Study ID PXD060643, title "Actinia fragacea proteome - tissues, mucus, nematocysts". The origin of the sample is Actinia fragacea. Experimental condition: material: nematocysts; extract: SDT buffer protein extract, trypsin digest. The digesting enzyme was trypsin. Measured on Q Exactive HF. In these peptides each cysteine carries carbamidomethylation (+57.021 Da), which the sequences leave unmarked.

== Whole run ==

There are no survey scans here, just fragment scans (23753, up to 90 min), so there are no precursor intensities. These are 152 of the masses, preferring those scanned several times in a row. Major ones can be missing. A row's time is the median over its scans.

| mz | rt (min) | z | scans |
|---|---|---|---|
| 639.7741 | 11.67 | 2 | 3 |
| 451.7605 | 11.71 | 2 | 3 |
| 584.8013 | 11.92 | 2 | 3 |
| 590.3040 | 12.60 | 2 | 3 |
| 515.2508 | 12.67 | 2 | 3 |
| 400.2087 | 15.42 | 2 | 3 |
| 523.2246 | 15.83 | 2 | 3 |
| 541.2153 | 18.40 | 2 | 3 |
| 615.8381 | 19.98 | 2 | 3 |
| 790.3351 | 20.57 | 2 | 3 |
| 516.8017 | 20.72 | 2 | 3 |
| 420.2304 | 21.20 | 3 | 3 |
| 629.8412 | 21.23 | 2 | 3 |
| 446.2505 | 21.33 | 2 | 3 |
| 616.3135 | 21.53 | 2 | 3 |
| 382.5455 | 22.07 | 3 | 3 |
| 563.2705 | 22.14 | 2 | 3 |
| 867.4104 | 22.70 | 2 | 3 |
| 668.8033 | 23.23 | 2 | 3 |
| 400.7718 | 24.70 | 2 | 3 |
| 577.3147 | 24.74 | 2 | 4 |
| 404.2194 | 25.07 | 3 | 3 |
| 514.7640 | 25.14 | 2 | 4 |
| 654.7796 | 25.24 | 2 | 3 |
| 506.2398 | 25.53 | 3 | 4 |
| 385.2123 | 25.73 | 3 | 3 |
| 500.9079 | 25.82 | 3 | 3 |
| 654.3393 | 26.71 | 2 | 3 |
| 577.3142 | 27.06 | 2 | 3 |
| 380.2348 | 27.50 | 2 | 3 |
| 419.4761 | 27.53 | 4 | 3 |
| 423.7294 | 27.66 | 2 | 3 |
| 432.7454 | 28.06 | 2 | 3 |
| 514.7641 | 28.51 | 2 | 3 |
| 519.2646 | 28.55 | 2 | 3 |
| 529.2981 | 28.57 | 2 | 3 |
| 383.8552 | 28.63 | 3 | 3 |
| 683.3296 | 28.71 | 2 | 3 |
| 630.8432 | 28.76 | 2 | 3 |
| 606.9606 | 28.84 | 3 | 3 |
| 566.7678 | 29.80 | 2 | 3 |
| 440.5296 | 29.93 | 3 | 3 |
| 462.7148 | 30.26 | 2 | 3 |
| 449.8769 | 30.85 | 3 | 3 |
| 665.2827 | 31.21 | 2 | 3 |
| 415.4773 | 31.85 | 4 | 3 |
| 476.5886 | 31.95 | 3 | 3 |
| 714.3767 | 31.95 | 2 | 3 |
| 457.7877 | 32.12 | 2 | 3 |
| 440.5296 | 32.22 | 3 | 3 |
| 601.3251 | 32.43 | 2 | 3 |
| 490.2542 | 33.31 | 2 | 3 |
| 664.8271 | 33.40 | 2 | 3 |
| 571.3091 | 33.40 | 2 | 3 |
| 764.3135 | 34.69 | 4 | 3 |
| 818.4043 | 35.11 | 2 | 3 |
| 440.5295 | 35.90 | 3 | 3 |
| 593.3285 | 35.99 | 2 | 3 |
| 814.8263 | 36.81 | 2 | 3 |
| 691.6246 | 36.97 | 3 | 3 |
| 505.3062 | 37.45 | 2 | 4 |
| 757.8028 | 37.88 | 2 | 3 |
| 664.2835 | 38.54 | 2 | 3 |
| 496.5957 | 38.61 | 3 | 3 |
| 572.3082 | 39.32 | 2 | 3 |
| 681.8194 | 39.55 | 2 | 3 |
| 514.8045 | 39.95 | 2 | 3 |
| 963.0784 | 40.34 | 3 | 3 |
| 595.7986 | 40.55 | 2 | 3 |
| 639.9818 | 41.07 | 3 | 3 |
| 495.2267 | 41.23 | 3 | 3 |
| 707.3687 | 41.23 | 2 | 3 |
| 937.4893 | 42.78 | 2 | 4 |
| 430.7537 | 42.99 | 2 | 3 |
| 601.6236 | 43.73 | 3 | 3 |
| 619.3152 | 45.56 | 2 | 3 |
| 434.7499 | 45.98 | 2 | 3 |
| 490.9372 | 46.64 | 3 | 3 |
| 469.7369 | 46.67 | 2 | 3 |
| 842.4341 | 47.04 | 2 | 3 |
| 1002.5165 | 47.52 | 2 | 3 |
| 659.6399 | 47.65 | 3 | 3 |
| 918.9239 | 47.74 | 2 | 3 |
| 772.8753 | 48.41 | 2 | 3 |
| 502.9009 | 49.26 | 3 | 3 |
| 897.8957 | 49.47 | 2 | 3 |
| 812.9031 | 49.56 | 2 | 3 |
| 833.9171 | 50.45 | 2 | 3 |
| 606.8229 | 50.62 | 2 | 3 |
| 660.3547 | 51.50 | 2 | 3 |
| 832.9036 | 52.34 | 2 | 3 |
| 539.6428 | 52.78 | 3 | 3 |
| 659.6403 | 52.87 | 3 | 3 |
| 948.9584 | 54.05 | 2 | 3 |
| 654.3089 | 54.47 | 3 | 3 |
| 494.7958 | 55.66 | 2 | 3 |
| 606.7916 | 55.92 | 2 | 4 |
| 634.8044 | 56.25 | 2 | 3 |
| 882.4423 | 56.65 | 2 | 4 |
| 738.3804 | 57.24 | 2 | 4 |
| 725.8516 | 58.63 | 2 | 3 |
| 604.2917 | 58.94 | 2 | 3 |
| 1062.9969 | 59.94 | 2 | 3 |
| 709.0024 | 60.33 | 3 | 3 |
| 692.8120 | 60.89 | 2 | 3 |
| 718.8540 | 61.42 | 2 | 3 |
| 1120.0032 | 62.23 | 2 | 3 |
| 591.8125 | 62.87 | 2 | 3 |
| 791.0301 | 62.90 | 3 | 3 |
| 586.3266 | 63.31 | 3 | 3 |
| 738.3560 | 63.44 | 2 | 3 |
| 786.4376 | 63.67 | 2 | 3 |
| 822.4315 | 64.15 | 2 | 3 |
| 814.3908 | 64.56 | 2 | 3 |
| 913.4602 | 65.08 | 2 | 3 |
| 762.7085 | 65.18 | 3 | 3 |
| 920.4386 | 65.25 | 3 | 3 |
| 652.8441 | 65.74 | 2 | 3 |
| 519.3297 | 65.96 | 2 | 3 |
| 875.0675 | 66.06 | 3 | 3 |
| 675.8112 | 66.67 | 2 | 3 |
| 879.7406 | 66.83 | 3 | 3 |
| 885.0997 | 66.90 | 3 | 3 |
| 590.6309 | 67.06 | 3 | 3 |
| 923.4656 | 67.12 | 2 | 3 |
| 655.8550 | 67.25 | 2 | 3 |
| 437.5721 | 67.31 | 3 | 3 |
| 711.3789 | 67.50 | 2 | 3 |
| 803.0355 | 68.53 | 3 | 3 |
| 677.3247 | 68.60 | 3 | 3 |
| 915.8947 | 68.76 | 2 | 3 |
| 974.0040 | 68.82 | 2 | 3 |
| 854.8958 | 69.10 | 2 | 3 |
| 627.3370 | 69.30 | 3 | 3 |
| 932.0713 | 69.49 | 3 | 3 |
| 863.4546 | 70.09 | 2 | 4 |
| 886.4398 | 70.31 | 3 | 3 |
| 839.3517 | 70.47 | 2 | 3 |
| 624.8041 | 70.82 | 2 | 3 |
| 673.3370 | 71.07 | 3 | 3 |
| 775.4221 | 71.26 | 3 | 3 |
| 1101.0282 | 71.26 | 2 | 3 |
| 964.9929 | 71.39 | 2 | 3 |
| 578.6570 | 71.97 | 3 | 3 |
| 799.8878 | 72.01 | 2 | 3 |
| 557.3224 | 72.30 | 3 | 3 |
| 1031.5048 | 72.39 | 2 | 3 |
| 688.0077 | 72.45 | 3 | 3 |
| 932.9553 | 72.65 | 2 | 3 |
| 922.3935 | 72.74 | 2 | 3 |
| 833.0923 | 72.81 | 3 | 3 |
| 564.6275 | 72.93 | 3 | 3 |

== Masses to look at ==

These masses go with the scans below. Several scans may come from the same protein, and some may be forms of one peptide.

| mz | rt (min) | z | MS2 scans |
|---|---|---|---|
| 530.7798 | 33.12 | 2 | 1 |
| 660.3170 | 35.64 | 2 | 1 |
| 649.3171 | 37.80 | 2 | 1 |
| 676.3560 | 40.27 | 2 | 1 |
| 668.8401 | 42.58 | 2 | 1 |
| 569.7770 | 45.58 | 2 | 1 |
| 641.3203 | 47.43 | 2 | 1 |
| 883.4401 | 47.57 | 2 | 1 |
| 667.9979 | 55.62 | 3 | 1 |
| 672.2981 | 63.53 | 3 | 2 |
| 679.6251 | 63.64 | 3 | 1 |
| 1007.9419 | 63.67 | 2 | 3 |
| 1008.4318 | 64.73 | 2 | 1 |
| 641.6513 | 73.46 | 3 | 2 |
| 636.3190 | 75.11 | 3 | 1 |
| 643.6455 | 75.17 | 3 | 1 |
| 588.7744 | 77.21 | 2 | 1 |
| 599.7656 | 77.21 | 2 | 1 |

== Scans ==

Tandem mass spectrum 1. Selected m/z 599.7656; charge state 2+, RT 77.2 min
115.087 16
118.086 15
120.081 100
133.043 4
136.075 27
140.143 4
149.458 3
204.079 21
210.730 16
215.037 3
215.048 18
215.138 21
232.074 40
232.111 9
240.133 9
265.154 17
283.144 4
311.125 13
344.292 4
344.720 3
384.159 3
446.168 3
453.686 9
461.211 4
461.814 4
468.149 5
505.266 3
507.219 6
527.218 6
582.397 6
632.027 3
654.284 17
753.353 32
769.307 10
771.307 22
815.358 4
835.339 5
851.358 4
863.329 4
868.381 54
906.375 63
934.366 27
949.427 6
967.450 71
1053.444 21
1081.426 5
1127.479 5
ID: no peptide assigned

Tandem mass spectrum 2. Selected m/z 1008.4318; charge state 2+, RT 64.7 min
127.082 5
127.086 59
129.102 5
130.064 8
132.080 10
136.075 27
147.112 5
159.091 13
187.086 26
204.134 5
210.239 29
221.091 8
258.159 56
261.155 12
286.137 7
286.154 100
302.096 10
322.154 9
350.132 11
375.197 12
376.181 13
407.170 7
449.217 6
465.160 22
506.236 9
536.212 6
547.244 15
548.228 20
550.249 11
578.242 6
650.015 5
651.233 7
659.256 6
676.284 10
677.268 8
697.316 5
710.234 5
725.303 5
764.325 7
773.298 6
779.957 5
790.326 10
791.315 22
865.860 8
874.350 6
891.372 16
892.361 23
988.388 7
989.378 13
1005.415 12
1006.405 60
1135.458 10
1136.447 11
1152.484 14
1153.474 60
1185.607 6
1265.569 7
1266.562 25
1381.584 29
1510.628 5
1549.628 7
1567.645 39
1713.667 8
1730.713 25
ID: VWYGEDLFNTNEGDN[Deamidated]GGK [fairly high, 85%]; alternatively VWYGEDLFNTN[Deamidated]EGDNGGK [very low, 10%]
Peak assignments under the best match:
ion	m/z
y1-H2O	129.102
imm(Y)	136.075
y1	147.112
imm(W)	159.091
y2	204.134
int YG	221.091
a2	258.159
y3	261.155
b2	286.154
int GED	302.096
int YGE	350.132
y4	376.181
int WYG	407.170
b3	449.217
int YGED	465.160
b4	506.236
int WYGE	536.212
y6	548.228
y7-H2O	659.256
y7	677.268
y8-H2O	773.298
y8	791.315
y16(2+)	865.860
y9-H2O	874.350
y9	892.361
y10-H2O	988.388
y10-NH3	989.378
y10	1006.405
y11-H2O	1135.458
y11-NH3	1136.447
y11	1153.474
y12	1266.562
y13	1381.584
y14	1510.628
y15-H2O	1549.628
y15	1567.645
y16-NH3	1713.667
y16	1730.713

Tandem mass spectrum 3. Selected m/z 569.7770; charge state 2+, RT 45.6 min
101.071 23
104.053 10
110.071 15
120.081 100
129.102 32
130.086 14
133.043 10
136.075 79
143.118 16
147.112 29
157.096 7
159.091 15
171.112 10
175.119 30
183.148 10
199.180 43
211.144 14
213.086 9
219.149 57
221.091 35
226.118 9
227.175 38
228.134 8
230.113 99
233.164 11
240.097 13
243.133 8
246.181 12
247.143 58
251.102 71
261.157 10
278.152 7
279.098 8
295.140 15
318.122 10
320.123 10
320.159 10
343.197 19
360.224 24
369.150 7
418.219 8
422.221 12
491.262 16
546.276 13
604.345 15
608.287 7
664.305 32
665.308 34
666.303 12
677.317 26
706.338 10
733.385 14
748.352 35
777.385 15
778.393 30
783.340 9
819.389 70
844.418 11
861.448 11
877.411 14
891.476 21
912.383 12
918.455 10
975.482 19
ID: YGVAAMQGWR [high, 99%]
Peak assignments:
ion	m/z
imm(Q)	101.071
imm(M)	104.053
imm(Y)	136.075
imm(W)	159.091
y1	175.119
b2	221.091
int GVA	228.134
b3	320.159
y3	418.219
y4	546.276
y5	677.317
y6	748.352
y7	819.389
y8	918.455
y9	975.482
Likely also present: DYQELMNVK/2 at m/z 570.27, with y1 147.112, y2 246.181, b2 279.098, y3 360.224, y4 491.262, y5 604.345, y6 733.385, y7 861.448

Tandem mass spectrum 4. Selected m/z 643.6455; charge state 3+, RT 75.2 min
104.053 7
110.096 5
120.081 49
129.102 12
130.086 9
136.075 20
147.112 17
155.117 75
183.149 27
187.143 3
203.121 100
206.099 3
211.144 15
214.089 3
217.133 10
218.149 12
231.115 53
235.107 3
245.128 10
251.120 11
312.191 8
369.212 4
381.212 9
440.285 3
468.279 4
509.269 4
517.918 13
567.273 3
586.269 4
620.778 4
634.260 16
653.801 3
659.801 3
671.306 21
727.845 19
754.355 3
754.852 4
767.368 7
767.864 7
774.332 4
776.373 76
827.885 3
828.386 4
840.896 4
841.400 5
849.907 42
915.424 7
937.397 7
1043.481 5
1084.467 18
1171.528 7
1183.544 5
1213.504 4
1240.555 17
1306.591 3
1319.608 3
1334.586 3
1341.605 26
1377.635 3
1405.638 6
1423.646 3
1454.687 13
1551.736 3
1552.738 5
ID: VMFPLTGVFYNEQYAK and a sodium ion in place of a proton (+21.982 Da), position not fixed by the fragments [fairly high, 90%]
Peak assignments:
ion	m/z
imm(M)	104.053
imm(F)	120.081
y1-H2O	129.102
y1-NH3	130.086
imm(Y)	136.075
y1	147.112
int PL-CO	183.149
a2	203.121
int PL	211.144
int FP-CO	217.133
y2	218.149
b2	231.115
int YA	235.107
int FP	245.128
int PLT	312.191
int PLTG	369.212
y3	381.212
int PLTGV	468.279
y4	509.269
y13(3+)	517.918
y10(2+)	620.778
y11(2+)	671.306
y12(2+)	727.845
y13-H2O(2+)	767.368
y13-NH3(2+)	767.864
y6	774.332
y13(2+)	776.373
y14-H2O(2+)	840.896
y14-NH3(2+)	841.400
y14(2+)	849.907
y15(2+)	915.424
y7	937.397
y8	1084.467
y9	1183.544
y10	1240.555
y11	1341.605
y12	1454.687
y13	1551.736
y13 iso1	1552.738

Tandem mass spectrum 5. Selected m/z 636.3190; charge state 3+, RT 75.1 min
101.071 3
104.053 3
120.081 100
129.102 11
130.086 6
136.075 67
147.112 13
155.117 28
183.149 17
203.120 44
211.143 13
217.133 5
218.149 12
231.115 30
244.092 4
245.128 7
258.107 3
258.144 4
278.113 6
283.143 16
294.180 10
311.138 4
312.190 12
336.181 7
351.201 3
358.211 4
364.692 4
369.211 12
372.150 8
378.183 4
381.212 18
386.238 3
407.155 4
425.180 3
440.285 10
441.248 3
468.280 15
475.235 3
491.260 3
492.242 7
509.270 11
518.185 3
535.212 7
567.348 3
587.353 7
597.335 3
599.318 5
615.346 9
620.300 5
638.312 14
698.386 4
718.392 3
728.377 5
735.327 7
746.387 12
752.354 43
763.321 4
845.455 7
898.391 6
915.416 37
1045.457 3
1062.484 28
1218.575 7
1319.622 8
Compared with scan 4, this peptide measures about 21.98 Da lighter. Recurring here: scan 4's b2, y1, y2, y3 and y4. Moved by the same mass: that scan's y6 to 752.354, y7 to 915.416, y8 to 1062.484, y10 to 1218.575, y11 to 1319.622.
ID: VMFPLTGVFYNEQYAK [high, 99%]
Peak assignments:
ion	m/z
imm(Q)	101.071
imm(M)	104.053
imm(F)	120.081
y1-H2O	129.102
y1-NH3	130.086
imm(Y)	136.075
y1	147.112
int PL-CO	183.149
a2	203.120
int PL	211.143
int FP-CO	217.133
y2	218.149
b2	231.115
int NE	244.092
int FP	245.128
int EQ	258.107
int TGV	258.144
int YN	278.113
int FY-CO	283.143
int PLT-H2O	294.180
int FY	311.138
int PLT	312.190
int FPL	358.211
int PLTG	369.211
int NEQ	372.150
b3	378.183
y3	381.212
int YNE	407.155
int FYN	425.180
int PLTGV	468.280
b4	475.235
y4-H2O	491.260
y4-NH3	492.242
y4	509.270
int YNEQ	535.212
int PLTGVF	615.346
y5-H2O	620.300
y5	638.312
a7	718.392
b7-H2O	728.377
y6-NH3	735.327
b7	746.387
y6	752.354
b8	845.455
y7-NH3	898.391
y7	915.416
y8-NH3	1045.457
y8	1062.484
y10	1218.575
y11	1319.622

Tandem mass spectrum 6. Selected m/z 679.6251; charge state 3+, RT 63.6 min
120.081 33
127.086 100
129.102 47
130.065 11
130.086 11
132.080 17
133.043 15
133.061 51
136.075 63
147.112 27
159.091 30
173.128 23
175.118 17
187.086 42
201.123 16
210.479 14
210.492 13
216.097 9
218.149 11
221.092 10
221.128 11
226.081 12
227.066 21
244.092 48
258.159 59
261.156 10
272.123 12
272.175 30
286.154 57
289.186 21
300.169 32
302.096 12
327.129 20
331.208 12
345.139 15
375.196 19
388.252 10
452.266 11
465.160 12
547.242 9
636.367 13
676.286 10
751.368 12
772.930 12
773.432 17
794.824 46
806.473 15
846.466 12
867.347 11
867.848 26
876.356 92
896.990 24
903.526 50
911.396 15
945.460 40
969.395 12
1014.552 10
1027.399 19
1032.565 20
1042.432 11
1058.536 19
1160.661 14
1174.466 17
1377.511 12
Relative to scan 2, the neutral mass is about 21.00 Da heavier. Shared peaks include scan 2's b2, y1 and y3. Moved by the same mass, divided by the ion's charge: that scan's y10 to 1027.399, y11 to 1174.466, y16(2+) to 876.356.
ID: VWYGEDLFNTNEGDNGGK with a sodium ion in place of a proton (+21.982 Da); the site is not settled [fairly high, 90%]
Peak assignments:
ion	m/z
imm(F)	120.081
y1-H2O	129.102
y1-NH3	130.086
imm(Y)	136.075
y1	147.112
imm(W)	159.091
a2	258.159
y3	261.156
b2	286.154
int GED	302.096
y4	375.196
int YGED	465.160
y6	547.242
y15(2+)	794.824
y16-H2O(2+)	867.347
y16-NH3(2+)	867.848
y16(2+)	876.356
y17(2+)	969.395
y10	1027.399
y11	1174.466

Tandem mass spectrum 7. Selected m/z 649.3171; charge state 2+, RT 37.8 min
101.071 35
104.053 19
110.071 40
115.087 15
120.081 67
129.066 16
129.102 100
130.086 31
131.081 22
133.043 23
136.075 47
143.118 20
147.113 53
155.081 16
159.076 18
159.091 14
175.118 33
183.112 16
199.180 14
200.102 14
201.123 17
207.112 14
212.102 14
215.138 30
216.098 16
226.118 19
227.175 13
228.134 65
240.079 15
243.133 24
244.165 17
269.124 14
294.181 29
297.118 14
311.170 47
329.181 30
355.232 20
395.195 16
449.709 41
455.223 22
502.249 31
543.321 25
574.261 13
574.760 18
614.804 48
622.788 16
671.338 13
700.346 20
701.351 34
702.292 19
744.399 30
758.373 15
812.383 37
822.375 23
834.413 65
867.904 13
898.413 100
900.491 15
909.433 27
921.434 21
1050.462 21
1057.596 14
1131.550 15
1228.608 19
ID: LNTAPVCFM[Oxidation]TK [high, 99%]
Peak assignments:
ion	m/z
imm(M)	104.053
imm(F)	120.081
y1-H2O	129.102
y1-NH3	130.086
imm(C(cam))	133.043
y1	147.113
b2	228.134
b3-H2O	311.170
b3	329.181
y3	395.195
y7(2+)	449.709
y5	702.292
y7-CH4SO	834.413
y7	898.413
b9	1050.462

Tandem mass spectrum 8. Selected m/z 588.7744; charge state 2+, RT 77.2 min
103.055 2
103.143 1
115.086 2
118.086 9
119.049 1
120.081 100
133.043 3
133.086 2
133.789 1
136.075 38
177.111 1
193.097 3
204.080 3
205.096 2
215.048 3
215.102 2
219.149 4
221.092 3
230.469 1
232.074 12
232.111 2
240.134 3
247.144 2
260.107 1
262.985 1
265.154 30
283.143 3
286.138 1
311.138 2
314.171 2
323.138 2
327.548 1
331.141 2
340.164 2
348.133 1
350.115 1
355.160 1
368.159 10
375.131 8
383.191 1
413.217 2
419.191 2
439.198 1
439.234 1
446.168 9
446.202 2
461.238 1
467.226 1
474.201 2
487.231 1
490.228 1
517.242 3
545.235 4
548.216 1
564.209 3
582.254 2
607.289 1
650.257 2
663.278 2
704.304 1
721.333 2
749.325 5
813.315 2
ID: ACVDVFGYFV [high, 99%]
Peak assignments:
ion	m/z
y1	118.086
imm(F)	120.081
imm(C(cam))	133.043
imm(Y)	136.075
int GY-CO	193.097
a2	204.080
int FG	205.096
int VD	215.102
int GY	221.092
b2	232.074
int CV-CO	232.111
y2-H2O	247.144
int CV	260.107
y2	265.154
int YF-CO	283.143
int YF	311.138
int VDV	314.171
b3	331.141
int FGY	368.159
int CVD	375.131
int DVFG	419.191
b4	446.168
int VDVF	461.238
y4-H2O	467.226
int CVDV	474.201
a5	517.242
b5	545.235
a7	721.333
b7	749.325

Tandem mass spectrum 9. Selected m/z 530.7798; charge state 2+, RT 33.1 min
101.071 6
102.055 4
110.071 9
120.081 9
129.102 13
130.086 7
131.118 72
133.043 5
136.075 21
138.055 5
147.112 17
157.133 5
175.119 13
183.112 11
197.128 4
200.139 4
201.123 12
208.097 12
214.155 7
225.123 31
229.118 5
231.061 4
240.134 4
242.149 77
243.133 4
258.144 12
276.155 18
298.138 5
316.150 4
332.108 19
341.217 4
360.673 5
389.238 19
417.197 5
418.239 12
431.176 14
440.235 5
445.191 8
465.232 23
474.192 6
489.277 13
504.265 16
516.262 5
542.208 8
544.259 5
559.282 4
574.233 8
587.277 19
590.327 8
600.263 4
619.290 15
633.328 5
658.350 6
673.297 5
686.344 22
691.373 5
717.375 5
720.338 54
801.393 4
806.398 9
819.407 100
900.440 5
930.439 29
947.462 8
ID: LQVTDDLEK [high, 99%]
Peak assignments:
ion	m/z
imm(Q)	101.071
imm(E)	102.055
y1-H2O	129.102
y1-NH3	130.086
y1	147.112
int VT-H2O	183.112
int VT	201.123
a2	214.155
b2-NH3	225.123
int DL	229.118
int DD	231.061
b2	242.149
int LE	243.133
y2-H2O	258.144
y2	276.155
int VTD-H2O	298.138
int VTD	316.150
int TDD	332.108
b3	341.217
y6(2+)	360.673
y3	389.238
int VTDD	431.176
int TDDL	445.191
y8-H2O(2+)	465.232
y4	504.265
y5	619.290
y6	720.338
y7-H2O	801.393
y7	819.407
y8-NH3	930.439
y8	947.462

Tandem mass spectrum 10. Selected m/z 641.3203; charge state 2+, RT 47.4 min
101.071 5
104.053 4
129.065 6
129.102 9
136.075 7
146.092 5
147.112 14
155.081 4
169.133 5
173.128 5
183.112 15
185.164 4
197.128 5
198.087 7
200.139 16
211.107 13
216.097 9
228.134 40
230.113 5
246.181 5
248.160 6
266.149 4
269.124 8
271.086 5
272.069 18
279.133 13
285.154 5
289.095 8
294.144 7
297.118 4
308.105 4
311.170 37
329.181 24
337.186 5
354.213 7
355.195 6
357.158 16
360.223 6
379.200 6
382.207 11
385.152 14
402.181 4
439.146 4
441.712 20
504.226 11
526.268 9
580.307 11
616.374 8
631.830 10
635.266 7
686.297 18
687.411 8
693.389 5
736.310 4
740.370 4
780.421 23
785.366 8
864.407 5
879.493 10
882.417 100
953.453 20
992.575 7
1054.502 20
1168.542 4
Relative to scan 7, this peptide measures about 15.99 Da lighter. The peaks in common include scan 7's b2, b3 and y1. Moved by the same mass, divided by the ion's charge: that scan's y3 to 379.200, y5 to 686.297, y7 to 882.417, y7(2+) to 441.712.
ID: LNTAPVCFMTK [high, 99%]
Peak assignments:
ion	m/z
imm(M)	104.053
y1-H2O	129.102
y1	147.112
int PV-CO	169.133
int PV	197.128
int NT-H2O	198.087
a2	200.139
b2-NH3	211.107
int NT	216.097
b2	228.134
y2	248.160
int CF	308.105
b3-H2O	311.170
b3	329.181
int PVC	357.158
y3	379.200
b4-H2O	382.207
int CFM	439.146
y7(2+)	441.712
int PVCF	504.226
y4	526.268
int PVCFM	635.266
y5	686.297
int PVCFMT	736.310
y6	785.366
y7-H2O	864.407
y7	882.417
y8	953.453
y9	1054.502
y10	1168.542
Likely also present: QCLVSLGYNVK/2 at m/z 640.84, with y2 246.181, b2 289.095, y3 360.223, b3 402.181, y5 580.307, y6 693.389, y7 780.421, y8 879.493, y9 992.575

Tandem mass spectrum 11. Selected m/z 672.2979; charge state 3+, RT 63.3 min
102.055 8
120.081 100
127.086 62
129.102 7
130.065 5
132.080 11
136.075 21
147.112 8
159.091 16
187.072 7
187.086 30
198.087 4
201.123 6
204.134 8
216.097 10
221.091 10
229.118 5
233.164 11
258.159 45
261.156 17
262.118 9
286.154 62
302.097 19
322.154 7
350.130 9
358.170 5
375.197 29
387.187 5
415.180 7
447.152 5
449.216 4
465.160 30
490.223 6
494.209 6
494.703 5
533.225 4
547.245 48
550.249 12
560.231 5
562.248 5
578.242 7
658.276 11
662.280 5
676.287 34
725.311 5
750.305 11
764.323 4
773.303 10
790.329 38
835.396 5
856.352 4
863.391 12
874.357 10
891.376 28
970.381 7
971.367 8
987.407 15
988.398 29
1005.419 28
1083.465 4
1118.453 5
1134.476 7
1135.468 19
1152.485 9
Relative to scan 2, the neutral mass is about 0.98 Da lighter. Shared peaks include scan 2's b2, b3, y1, y2 and y3. Moved by the same mass: scan 2's y4 to 375.197, y6 to 547.245, y7 to 676.287, y8 to 790.329, y9 to 891.376.
ID: VWYGEDLFNTNEGDNGGK [high, 99%]
Peak assignments:
ion	m/z
imm(E)	102.055
imm(F)	120.081
y1-H2O	129.102
imm(Y)	136.075
y1	147.112
imm(W)	159.091
int GE	187.072
int NT-H2O	198.087
int DL-CO	201.123
y2	204.134
int NT	216.097
int YG	221.091
int DL	229.118
a2	258.159
y3	261.156
int FN	262.118
b2	286.154
int GED	302.097
int YGE	350.130
y4-NH3	358.170
y4	375.197
int GEDL	415.180
b3	449.216
int YGED	465.160
y5	490.223
y10-H2O(2+)	494.209
y10-NH3(2+)	494.703
y6	547.245
y7-H2O	658.276
y7	676.287
b6	750.305
y8-NH3	773.303
y8	790.329
a7	835.396
y16-H2O(2+)	856.352
b7	863.391
y9-NH3	874.357
y9	891.376
y10-H2O	987.407
y10-NH3	988.398
y10	1005.419
y11-H2O	1134.476
y11-NH3	1135.468
y11	1152.485

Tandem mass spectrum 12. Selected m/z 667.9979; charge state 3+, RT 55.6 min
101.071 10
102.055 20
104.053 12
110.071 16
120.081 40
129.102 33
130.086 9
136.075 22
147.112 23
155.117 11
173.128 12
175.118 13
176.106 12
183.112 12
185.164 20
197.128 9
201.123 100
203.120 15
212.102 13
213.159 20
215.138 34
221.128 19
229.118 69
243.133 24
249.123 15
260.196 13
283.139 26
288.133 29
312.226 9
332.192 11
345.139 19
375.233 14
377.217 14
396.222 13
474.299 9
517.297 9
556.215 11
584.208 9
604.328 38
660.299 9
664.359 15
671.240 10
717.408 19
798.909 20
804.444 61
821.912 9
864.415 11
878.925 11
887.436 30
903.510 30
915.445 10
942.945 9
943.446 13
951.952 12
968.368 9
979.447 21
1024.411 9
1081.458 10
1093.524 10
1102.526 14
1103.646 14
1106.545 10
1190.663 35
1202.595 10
ID: VEMEDAHSSIVSLSEQLK [high, 99%]
Peak assignments:
ion	m/z
imm(Q)	101.071
imm(E)	102.055
imm(M)	104.053
imm(H)	110.071
y1-H2O	129.102
y1-NH3	130.086
y1	147.112
int IV-CO	185.164
a2	201.123
int IV	213.159
b2	229.118
y2	260.196
int SEQ	345.139
y4	517.297
y5	604.328
y12(2+)	664.359
y6	717.408
y7	804.444
y15(2+)	821.912
y16-NH3(2+)	878.925
y16(2+)	887.436
y8	903.510
y17-H2O(2+)	942.945
y17-NH3(2+)	943.446
y17(2+)	951.952
b9-H2O	968.368
b10-H2O	1081.458
y11	1190.663

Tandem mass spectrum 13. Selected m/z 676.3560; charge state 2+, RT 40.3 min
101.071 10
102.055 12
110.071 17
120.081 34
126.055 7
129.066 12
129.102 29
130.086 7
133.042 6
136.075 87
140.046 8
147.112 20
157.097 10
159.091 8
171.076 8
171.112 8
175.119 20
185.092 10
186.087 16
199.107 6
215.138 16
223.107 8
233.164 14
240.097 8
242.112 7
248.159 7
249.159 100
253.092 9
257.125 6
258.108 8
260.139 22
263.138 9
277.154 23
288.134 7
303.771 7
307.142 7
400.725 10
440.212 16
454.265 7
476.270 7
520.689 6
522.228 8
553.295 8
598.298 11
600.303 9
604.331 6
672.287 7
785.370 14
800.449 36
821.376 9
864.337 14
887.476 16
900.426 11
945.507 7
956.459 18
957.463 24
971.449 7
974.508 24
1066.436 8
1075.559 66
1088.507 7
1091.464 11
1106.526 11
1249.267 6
ID: YITSSPVQDITK [high, 99%]
Peak assignments:
ion	m/z
imm(Q)	101.071
y1-H2O	129.102
y1-NH3	130.086
imm(Y)	136.075
y1	147.112
int SP-CO	157.097
int SP	185.092
int IT	215.138
y2	248.159
a2	249.159
b2	277.154
y7(2+)	400.725
int PVQD	440.212
y4	476.270
int PVQDI	553.295
y5	604.331
y7	800.449
y8	887.476
y9	974.508
y10	1075.559

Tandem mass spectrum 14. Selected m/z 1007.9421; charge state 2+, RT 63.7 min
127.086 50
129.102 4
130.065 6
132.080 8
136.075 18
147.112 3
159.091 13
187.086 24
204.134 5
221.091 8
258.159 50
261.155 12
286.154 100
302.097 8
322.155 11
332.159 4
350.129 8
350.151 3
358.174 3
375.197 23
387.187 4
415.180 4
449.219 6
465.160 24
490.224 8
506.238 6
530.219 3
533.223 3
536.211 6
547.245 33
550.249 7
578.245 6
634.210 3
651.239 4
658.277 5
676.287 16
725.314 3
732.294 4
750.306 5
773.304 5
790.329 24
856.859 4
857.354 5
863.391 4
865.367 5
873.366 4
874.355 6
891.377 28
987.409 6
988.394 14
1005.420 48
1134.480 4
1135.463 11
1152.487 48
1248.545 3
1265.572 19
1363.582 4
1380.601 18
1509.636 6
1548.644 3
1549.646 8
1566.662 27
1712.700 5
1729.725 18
Same neutral mass as scan 11, at another charge and at about the same time. Shared peaks include that scan's y4, y5, y6, y7, y8, y9, y10 and y11.
ID: VWYGEDLFNTNEGDNGGK [high, 99%]
Peak assignments:
ion	m/z
y1-H2O	129.102
imm(Y)	136.075
y1	147.112
imm(W)	159.091
y2	204.134
int YG	221.091
a2	258.159
y3	261.155
b2	286.154
int GED	302.097
int WY-CO	322.155
int WY	350.151
y4-NH3	358.174
y4	375.197
int GEDL	415.180
b3	449.219
int YGED	465.160
y5	490.224
b4	506.238
y6-NH3	530.219
int WYGE	536.211
y6	547.245
y7-H2O	658.277
y7	676.287
b6-H2O	732.294
b6	750.306
y8-NH3	773.304
y8	790.329
y16-NH3(2+)	856.859
y16-NH3(2+) iso1	857.354
b7	863.391
y16(2+)	865.367
y9-H2O	873.366
y9-NH3	874.355
y9	891.377
y10-H2O	987.409
y10-NH3	988.394
y10	1005.420
y11-H2O	1134.480
y11-NH3	1135.463
y11	1152.487
y12-NH3	1248.545
y12	1265.572
y13-NH3	1363.582
y13	1380.601
y14	1509.636
y15-H2O	1548.644
y15-NH3	1549.646
y15	1566.662
y16-NH3	1712.700
y16	1729.725

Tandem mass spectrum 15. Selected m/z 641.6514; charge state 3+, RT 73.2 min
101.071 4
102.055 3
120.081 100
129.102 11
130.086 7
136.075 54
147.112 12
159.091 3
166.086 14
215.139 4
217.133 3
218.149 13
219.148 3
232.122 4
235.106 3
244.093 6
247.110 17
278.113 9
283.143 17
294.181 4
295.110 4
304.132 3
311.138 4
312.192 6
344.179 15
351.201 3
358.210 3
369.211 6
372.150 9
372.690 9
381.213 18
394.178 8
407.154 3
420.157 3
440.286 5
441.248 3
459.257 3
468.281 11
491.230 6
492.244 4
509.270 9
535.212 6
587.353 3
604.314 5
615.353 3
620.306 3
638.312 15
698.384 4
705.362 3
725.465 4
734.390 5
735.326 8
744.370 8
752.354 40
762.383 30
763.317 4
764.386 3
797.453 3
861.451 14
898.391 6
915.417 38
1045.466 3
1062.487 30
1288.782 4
Compared with scan 5, this peptide measures about 16.00 Da heavier. Recurring here: that scan's y1, y2, y3, y4, y5, y6, y7 and y8. Shifted by that mass: scan 5's b2 to 247.110, b3 to 394.178, b4 to 491.230, b7 to 762.383, b8 to 861.451.
ID: VM[Oxidation]FPLTGVFYNEQYAK [high, 99%]
Peak assignments:
ion	m/z
imm(Q)	101.071
imm(E)	102.055
imm(F)	120.081
y1-H2O	129.102
y1-NH3	130.086
imm(Y)	136.075
y1	147.112
int LT	215.139
y2	218.149
int YA	235.106
int NE	244.093
b2	247.110
int YN	278.113
int FY-CO	283.143
int PLT-H2O	294.181
int M[Oxidation]F	295.110
int FY	311.138
int PLT	312.192
int FPL	358.210
int PLTG	369.211
int NEQ	372.150
y3	381.213
b3	394.178
int YNE	407.154
int FPLT	459.257
int PLTGV	468.281
b4	491.230
y4-NH3	492.244
y4	509.270
int YNEQ	535.212
b5	604.314
y5-H2O	620.306
y5	638.312
b7-CH4SO	698.384
b6	705.362
a7	734.390
y6-NH3	735.326
b7-H2O	744.370
y6	752.354
b7	762.383
b8-CH4SO	797.453
b8	861.451
y7-NH3	898.391
y7	915.417
y8-NH3	1045.466
y8	1062.487

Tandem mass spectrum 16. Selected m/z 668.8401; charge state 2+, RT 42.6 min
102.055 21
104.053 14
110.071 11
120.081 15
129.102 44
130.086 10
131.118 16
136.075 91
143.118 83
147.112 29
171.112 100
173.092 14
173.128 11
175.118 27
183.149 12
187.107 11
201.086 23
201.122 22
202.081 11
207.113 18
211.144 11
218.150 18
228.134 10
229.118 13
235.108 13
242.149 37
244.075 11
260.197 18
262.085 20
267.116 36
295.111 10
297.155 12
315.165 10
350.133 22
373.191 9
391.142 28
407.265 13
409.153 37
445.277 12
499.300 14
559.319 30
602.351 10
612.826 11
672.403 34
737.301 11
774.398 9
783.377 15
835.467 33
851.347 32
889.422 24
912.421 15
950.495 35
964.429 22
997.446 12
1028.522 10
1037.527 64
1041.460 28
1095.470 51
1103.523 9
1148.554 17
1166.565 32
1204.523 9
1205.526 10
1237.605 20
ID: VAESDYLNNIAK [high, 99%]
Peak assignments:
ion	m/z
imm(E)	102.055
y1-H2O	129.102
y1-NH3	130.086
imm(Y)	136.075
a2	143.118
y1	147.112
b2	171.112
int AE-CO	173.092
int AE	201.086
y2-NH3	201.122
y2	218.150
int LN	228.134
y4	445.277
y5	559.319
y6	672.403
y7	835.467
y8	950.495
y9	1037.527
y10-H2O	1148.554
y10	1166.565
y11	1237.605

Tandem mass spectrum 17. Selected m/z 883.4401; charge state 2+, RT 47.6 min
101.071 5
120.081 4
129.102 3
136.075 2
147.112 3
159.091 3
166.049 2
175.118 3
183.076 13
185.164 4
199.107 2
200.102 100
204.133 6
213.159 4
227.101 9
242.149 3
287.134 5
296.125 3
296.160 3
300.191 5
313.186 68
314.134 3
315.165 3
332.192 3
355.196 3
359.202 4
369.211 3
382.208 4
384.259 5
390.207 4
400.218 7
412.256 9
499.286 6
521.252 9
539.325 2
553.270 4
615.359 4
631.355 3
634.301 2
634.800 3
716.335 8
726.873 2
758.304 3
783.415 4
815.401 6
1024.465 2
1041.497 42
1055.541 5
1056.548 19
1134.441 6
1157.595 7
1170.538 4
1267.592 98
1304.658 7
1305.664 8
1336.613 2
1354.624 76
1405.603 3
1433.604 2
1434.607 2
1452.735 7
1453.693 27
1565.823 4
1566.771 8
ID: unknown

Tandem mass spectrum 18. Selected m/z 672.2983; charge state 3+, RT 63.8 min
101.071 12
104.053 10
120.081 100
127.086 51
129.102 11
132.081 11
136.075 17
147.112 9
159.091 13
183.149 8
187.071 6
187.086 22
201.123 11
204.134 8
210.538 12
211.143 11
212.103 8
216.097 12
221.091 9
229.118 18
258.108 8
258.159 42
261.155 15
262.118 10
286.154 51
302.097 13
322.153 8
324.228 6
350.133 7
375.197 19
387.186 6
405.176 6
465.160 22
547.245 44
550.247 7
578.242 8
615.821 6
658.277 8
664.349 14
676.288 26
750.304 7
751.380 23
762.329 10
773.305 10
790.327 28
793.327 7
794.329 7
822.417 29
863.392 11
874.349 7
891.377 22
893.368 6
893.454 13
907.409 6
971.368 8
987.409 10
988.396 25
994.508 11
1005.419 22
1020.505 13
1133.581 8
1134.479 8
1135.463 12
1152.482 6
The same precursor as scan 11. Shared peaks include scan 11's y3, y4, y6, y7, y8, y9, y10 and y11.
ID: VWYGEDLFNTNEGDNGGK [high, 99%]
Peak assignments:
ion	m/z
imm(F)	120.081
y1-H2O	129.102
imm(Y)	136.075
y1	147.112
imm(W)	159.091
int GE	187.071
int DL-CO	201.123
y2	204.134
int NT	216.097
int YG	221.091
int DL	229.118
a2	258.159
y3	261.155
int FN	262.118
b2	286.154
int GED	302.097
int YGE	350.133
y4	375.197
int YGED	465.160
y6	547.245
y7-H2O	658.277
y7	676.288
b6	750.304
y8-NH3	773.305
y8	790.327
b7	863.392
y9-NH3	874.349
y9	891.377
y10-H2O	987.409
y10-NH3	988.396
y10	1005.419
y11-H2O	1134.479
y11-NH3	1135.463
y11	1152.482

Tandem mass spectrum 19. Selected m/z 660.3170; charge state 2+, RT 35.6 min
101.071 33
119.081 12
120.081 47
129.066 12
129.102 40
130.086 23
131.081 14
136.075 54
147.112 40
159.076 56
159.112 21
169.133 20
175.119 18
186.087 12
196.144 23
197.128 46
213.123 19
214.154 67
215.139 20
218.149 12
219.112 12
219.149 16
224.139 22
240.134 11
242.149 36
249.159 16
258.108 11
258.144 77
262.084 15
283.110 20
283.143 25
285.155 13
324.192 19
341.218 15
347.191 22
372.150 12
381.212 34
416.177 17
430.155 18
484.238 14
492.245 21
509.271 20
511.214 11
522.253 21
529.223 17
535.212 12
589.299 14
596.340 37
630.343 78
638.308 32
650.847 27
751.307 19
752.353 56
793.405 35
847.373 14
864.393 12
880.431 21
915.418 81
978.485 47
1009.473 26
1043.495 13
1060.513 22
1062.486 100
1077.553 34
Compared with scan 5, the neutral mass is about 587.32 Da lighter. The peaks in common include scan 5's y1, y2, y3, y4, y5, y6, y7 and y8. Moved by the same mass: scan 5's b7 to 159.076 (b2 here), b8 to 258.144 (b3 here).
ID: TGVFYNEQYAK [high, 99%]
Peak assignments:
ion	m/z
imm(Q)	101.071
imm(F)	120.081
y1-H2O	129.102
y1-NH3	130.086
a2	131.081
imm(Y)	136.075
y1	147.112
b2	159.076
y2	218.149
b3-H2O	240.134
b3	258.144
int NEQ	372.150
y3	381.212
y4-NH3	492.245
y4	509.271
int YNEQ	535.212
y5	638.308
y6	752.353
y7	915.418
y8	1062.486

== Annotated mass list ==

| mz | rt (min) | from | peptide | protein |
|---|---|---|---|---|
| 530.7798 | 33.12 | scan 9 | LQVTDDLEK | Protein phosphatase 1B-like (A0A6P8HZY8) |
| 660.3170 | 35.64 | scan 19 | TGVFYNEQYAK | Uncharacterized protein LOC116294986 (A0A6P8HTI4) |
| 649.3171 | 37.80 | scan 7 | LNTAPVCFM[Oxidation]TK | Uncharacterized protein LOC116294986 (A0A6P8HTI4) |
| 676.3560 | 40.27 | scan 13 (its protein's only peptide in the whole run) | YITSSPVQDITK | Pleckstrin homology domain-containing family M member 2-like (A0A6P8I1X8) (rests on one peptide) |
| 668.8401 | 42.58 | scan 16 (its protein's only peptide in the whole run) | VAESDYLNNIAK | protein-lysine 6-oxidase (A0A6P8HJ68) (rests on one peptide) |
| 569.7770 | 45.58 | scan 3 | YGVAAMQGWR | Protein phosphatase 1B-like (A0A6P8HZY8) |
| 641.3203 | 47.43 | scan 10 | LNTAPVCFMTK | Uncharacterized protein LOC116294986 (A0A6P8HTI4) |
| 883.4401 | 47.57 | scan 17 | unknown | - |
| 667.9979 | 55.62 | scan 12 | VEMEDAHSSIVSLSEQLK | Protein phosphatase 1B-like (A0A6P8HZY8) |
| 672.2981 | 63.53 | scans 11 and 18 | VWYGEDLFNTNEGDNGGK | Uncharacterized protein LOC116294986 (A0A6P8HTI4) |
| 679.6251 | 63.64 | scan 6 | VWYGEDLFNTNEGDNGGK with a sodium ion in place of a proton (+21.982 Da); the site is not settled | Uncharacterized protein LOC116294986 (A0A6P8HTI4) |
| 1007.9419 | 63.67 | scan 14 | VWYGEDLFNTNEGDNGGK | Uncharacterized protein LOC116294986 (A0A6P8HTI4) |
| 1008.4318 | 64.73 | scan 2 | VWYGEDLFNTNEGDN[Deamidated]GGK (site uncertain) | Uncharacterized protein LOC116294986 (A0A6P8HTI4) |
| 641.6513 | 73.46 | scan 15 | VM[Oxidation]FPLTGVFYNEQYAK | Uncharacterized protein LOC116294986 (A0A6P8HTI4) |
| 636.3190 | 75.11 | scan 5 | VMFPLTGVFYNEQYAK | Uncharacterized protein LOC116294986 (A0A6P8HTI4) |
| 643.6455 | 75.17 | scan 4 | VMFPLTGVFYNEQYAK plus a sodium ion in place of a proton (+21.982 Da), site not determined | Uncharacterized protein LOC116294986 (A0A6P8HTI4) |
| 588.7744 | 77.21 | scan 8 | ACVDVFGYFV | Uncharacterized protein LOC116294986 (A0A6P8HTI4) |
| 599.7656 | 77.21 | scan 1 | unknown | - |

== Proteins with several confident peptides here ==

- Scans 2, 4, 5, 6, 7, 8, 10, 11, 14, 15, 18 and 19: 5 peptides of Uncharacterized protein LOC116294986 (LOC116294986, A0A6P8HTI4, Actinia tenebrosa). These scans cover residues 33-43, 107-122 and 160-187 of its 187 residues.
- Scans 3, 9 and 12: 3 peptides of Protein phosphatase 1B-like (LOC116297018, A0A6P8HZY8, Actinia tenebrosa). These scans cover residues 24-51 and 261-269 of its 393 residues.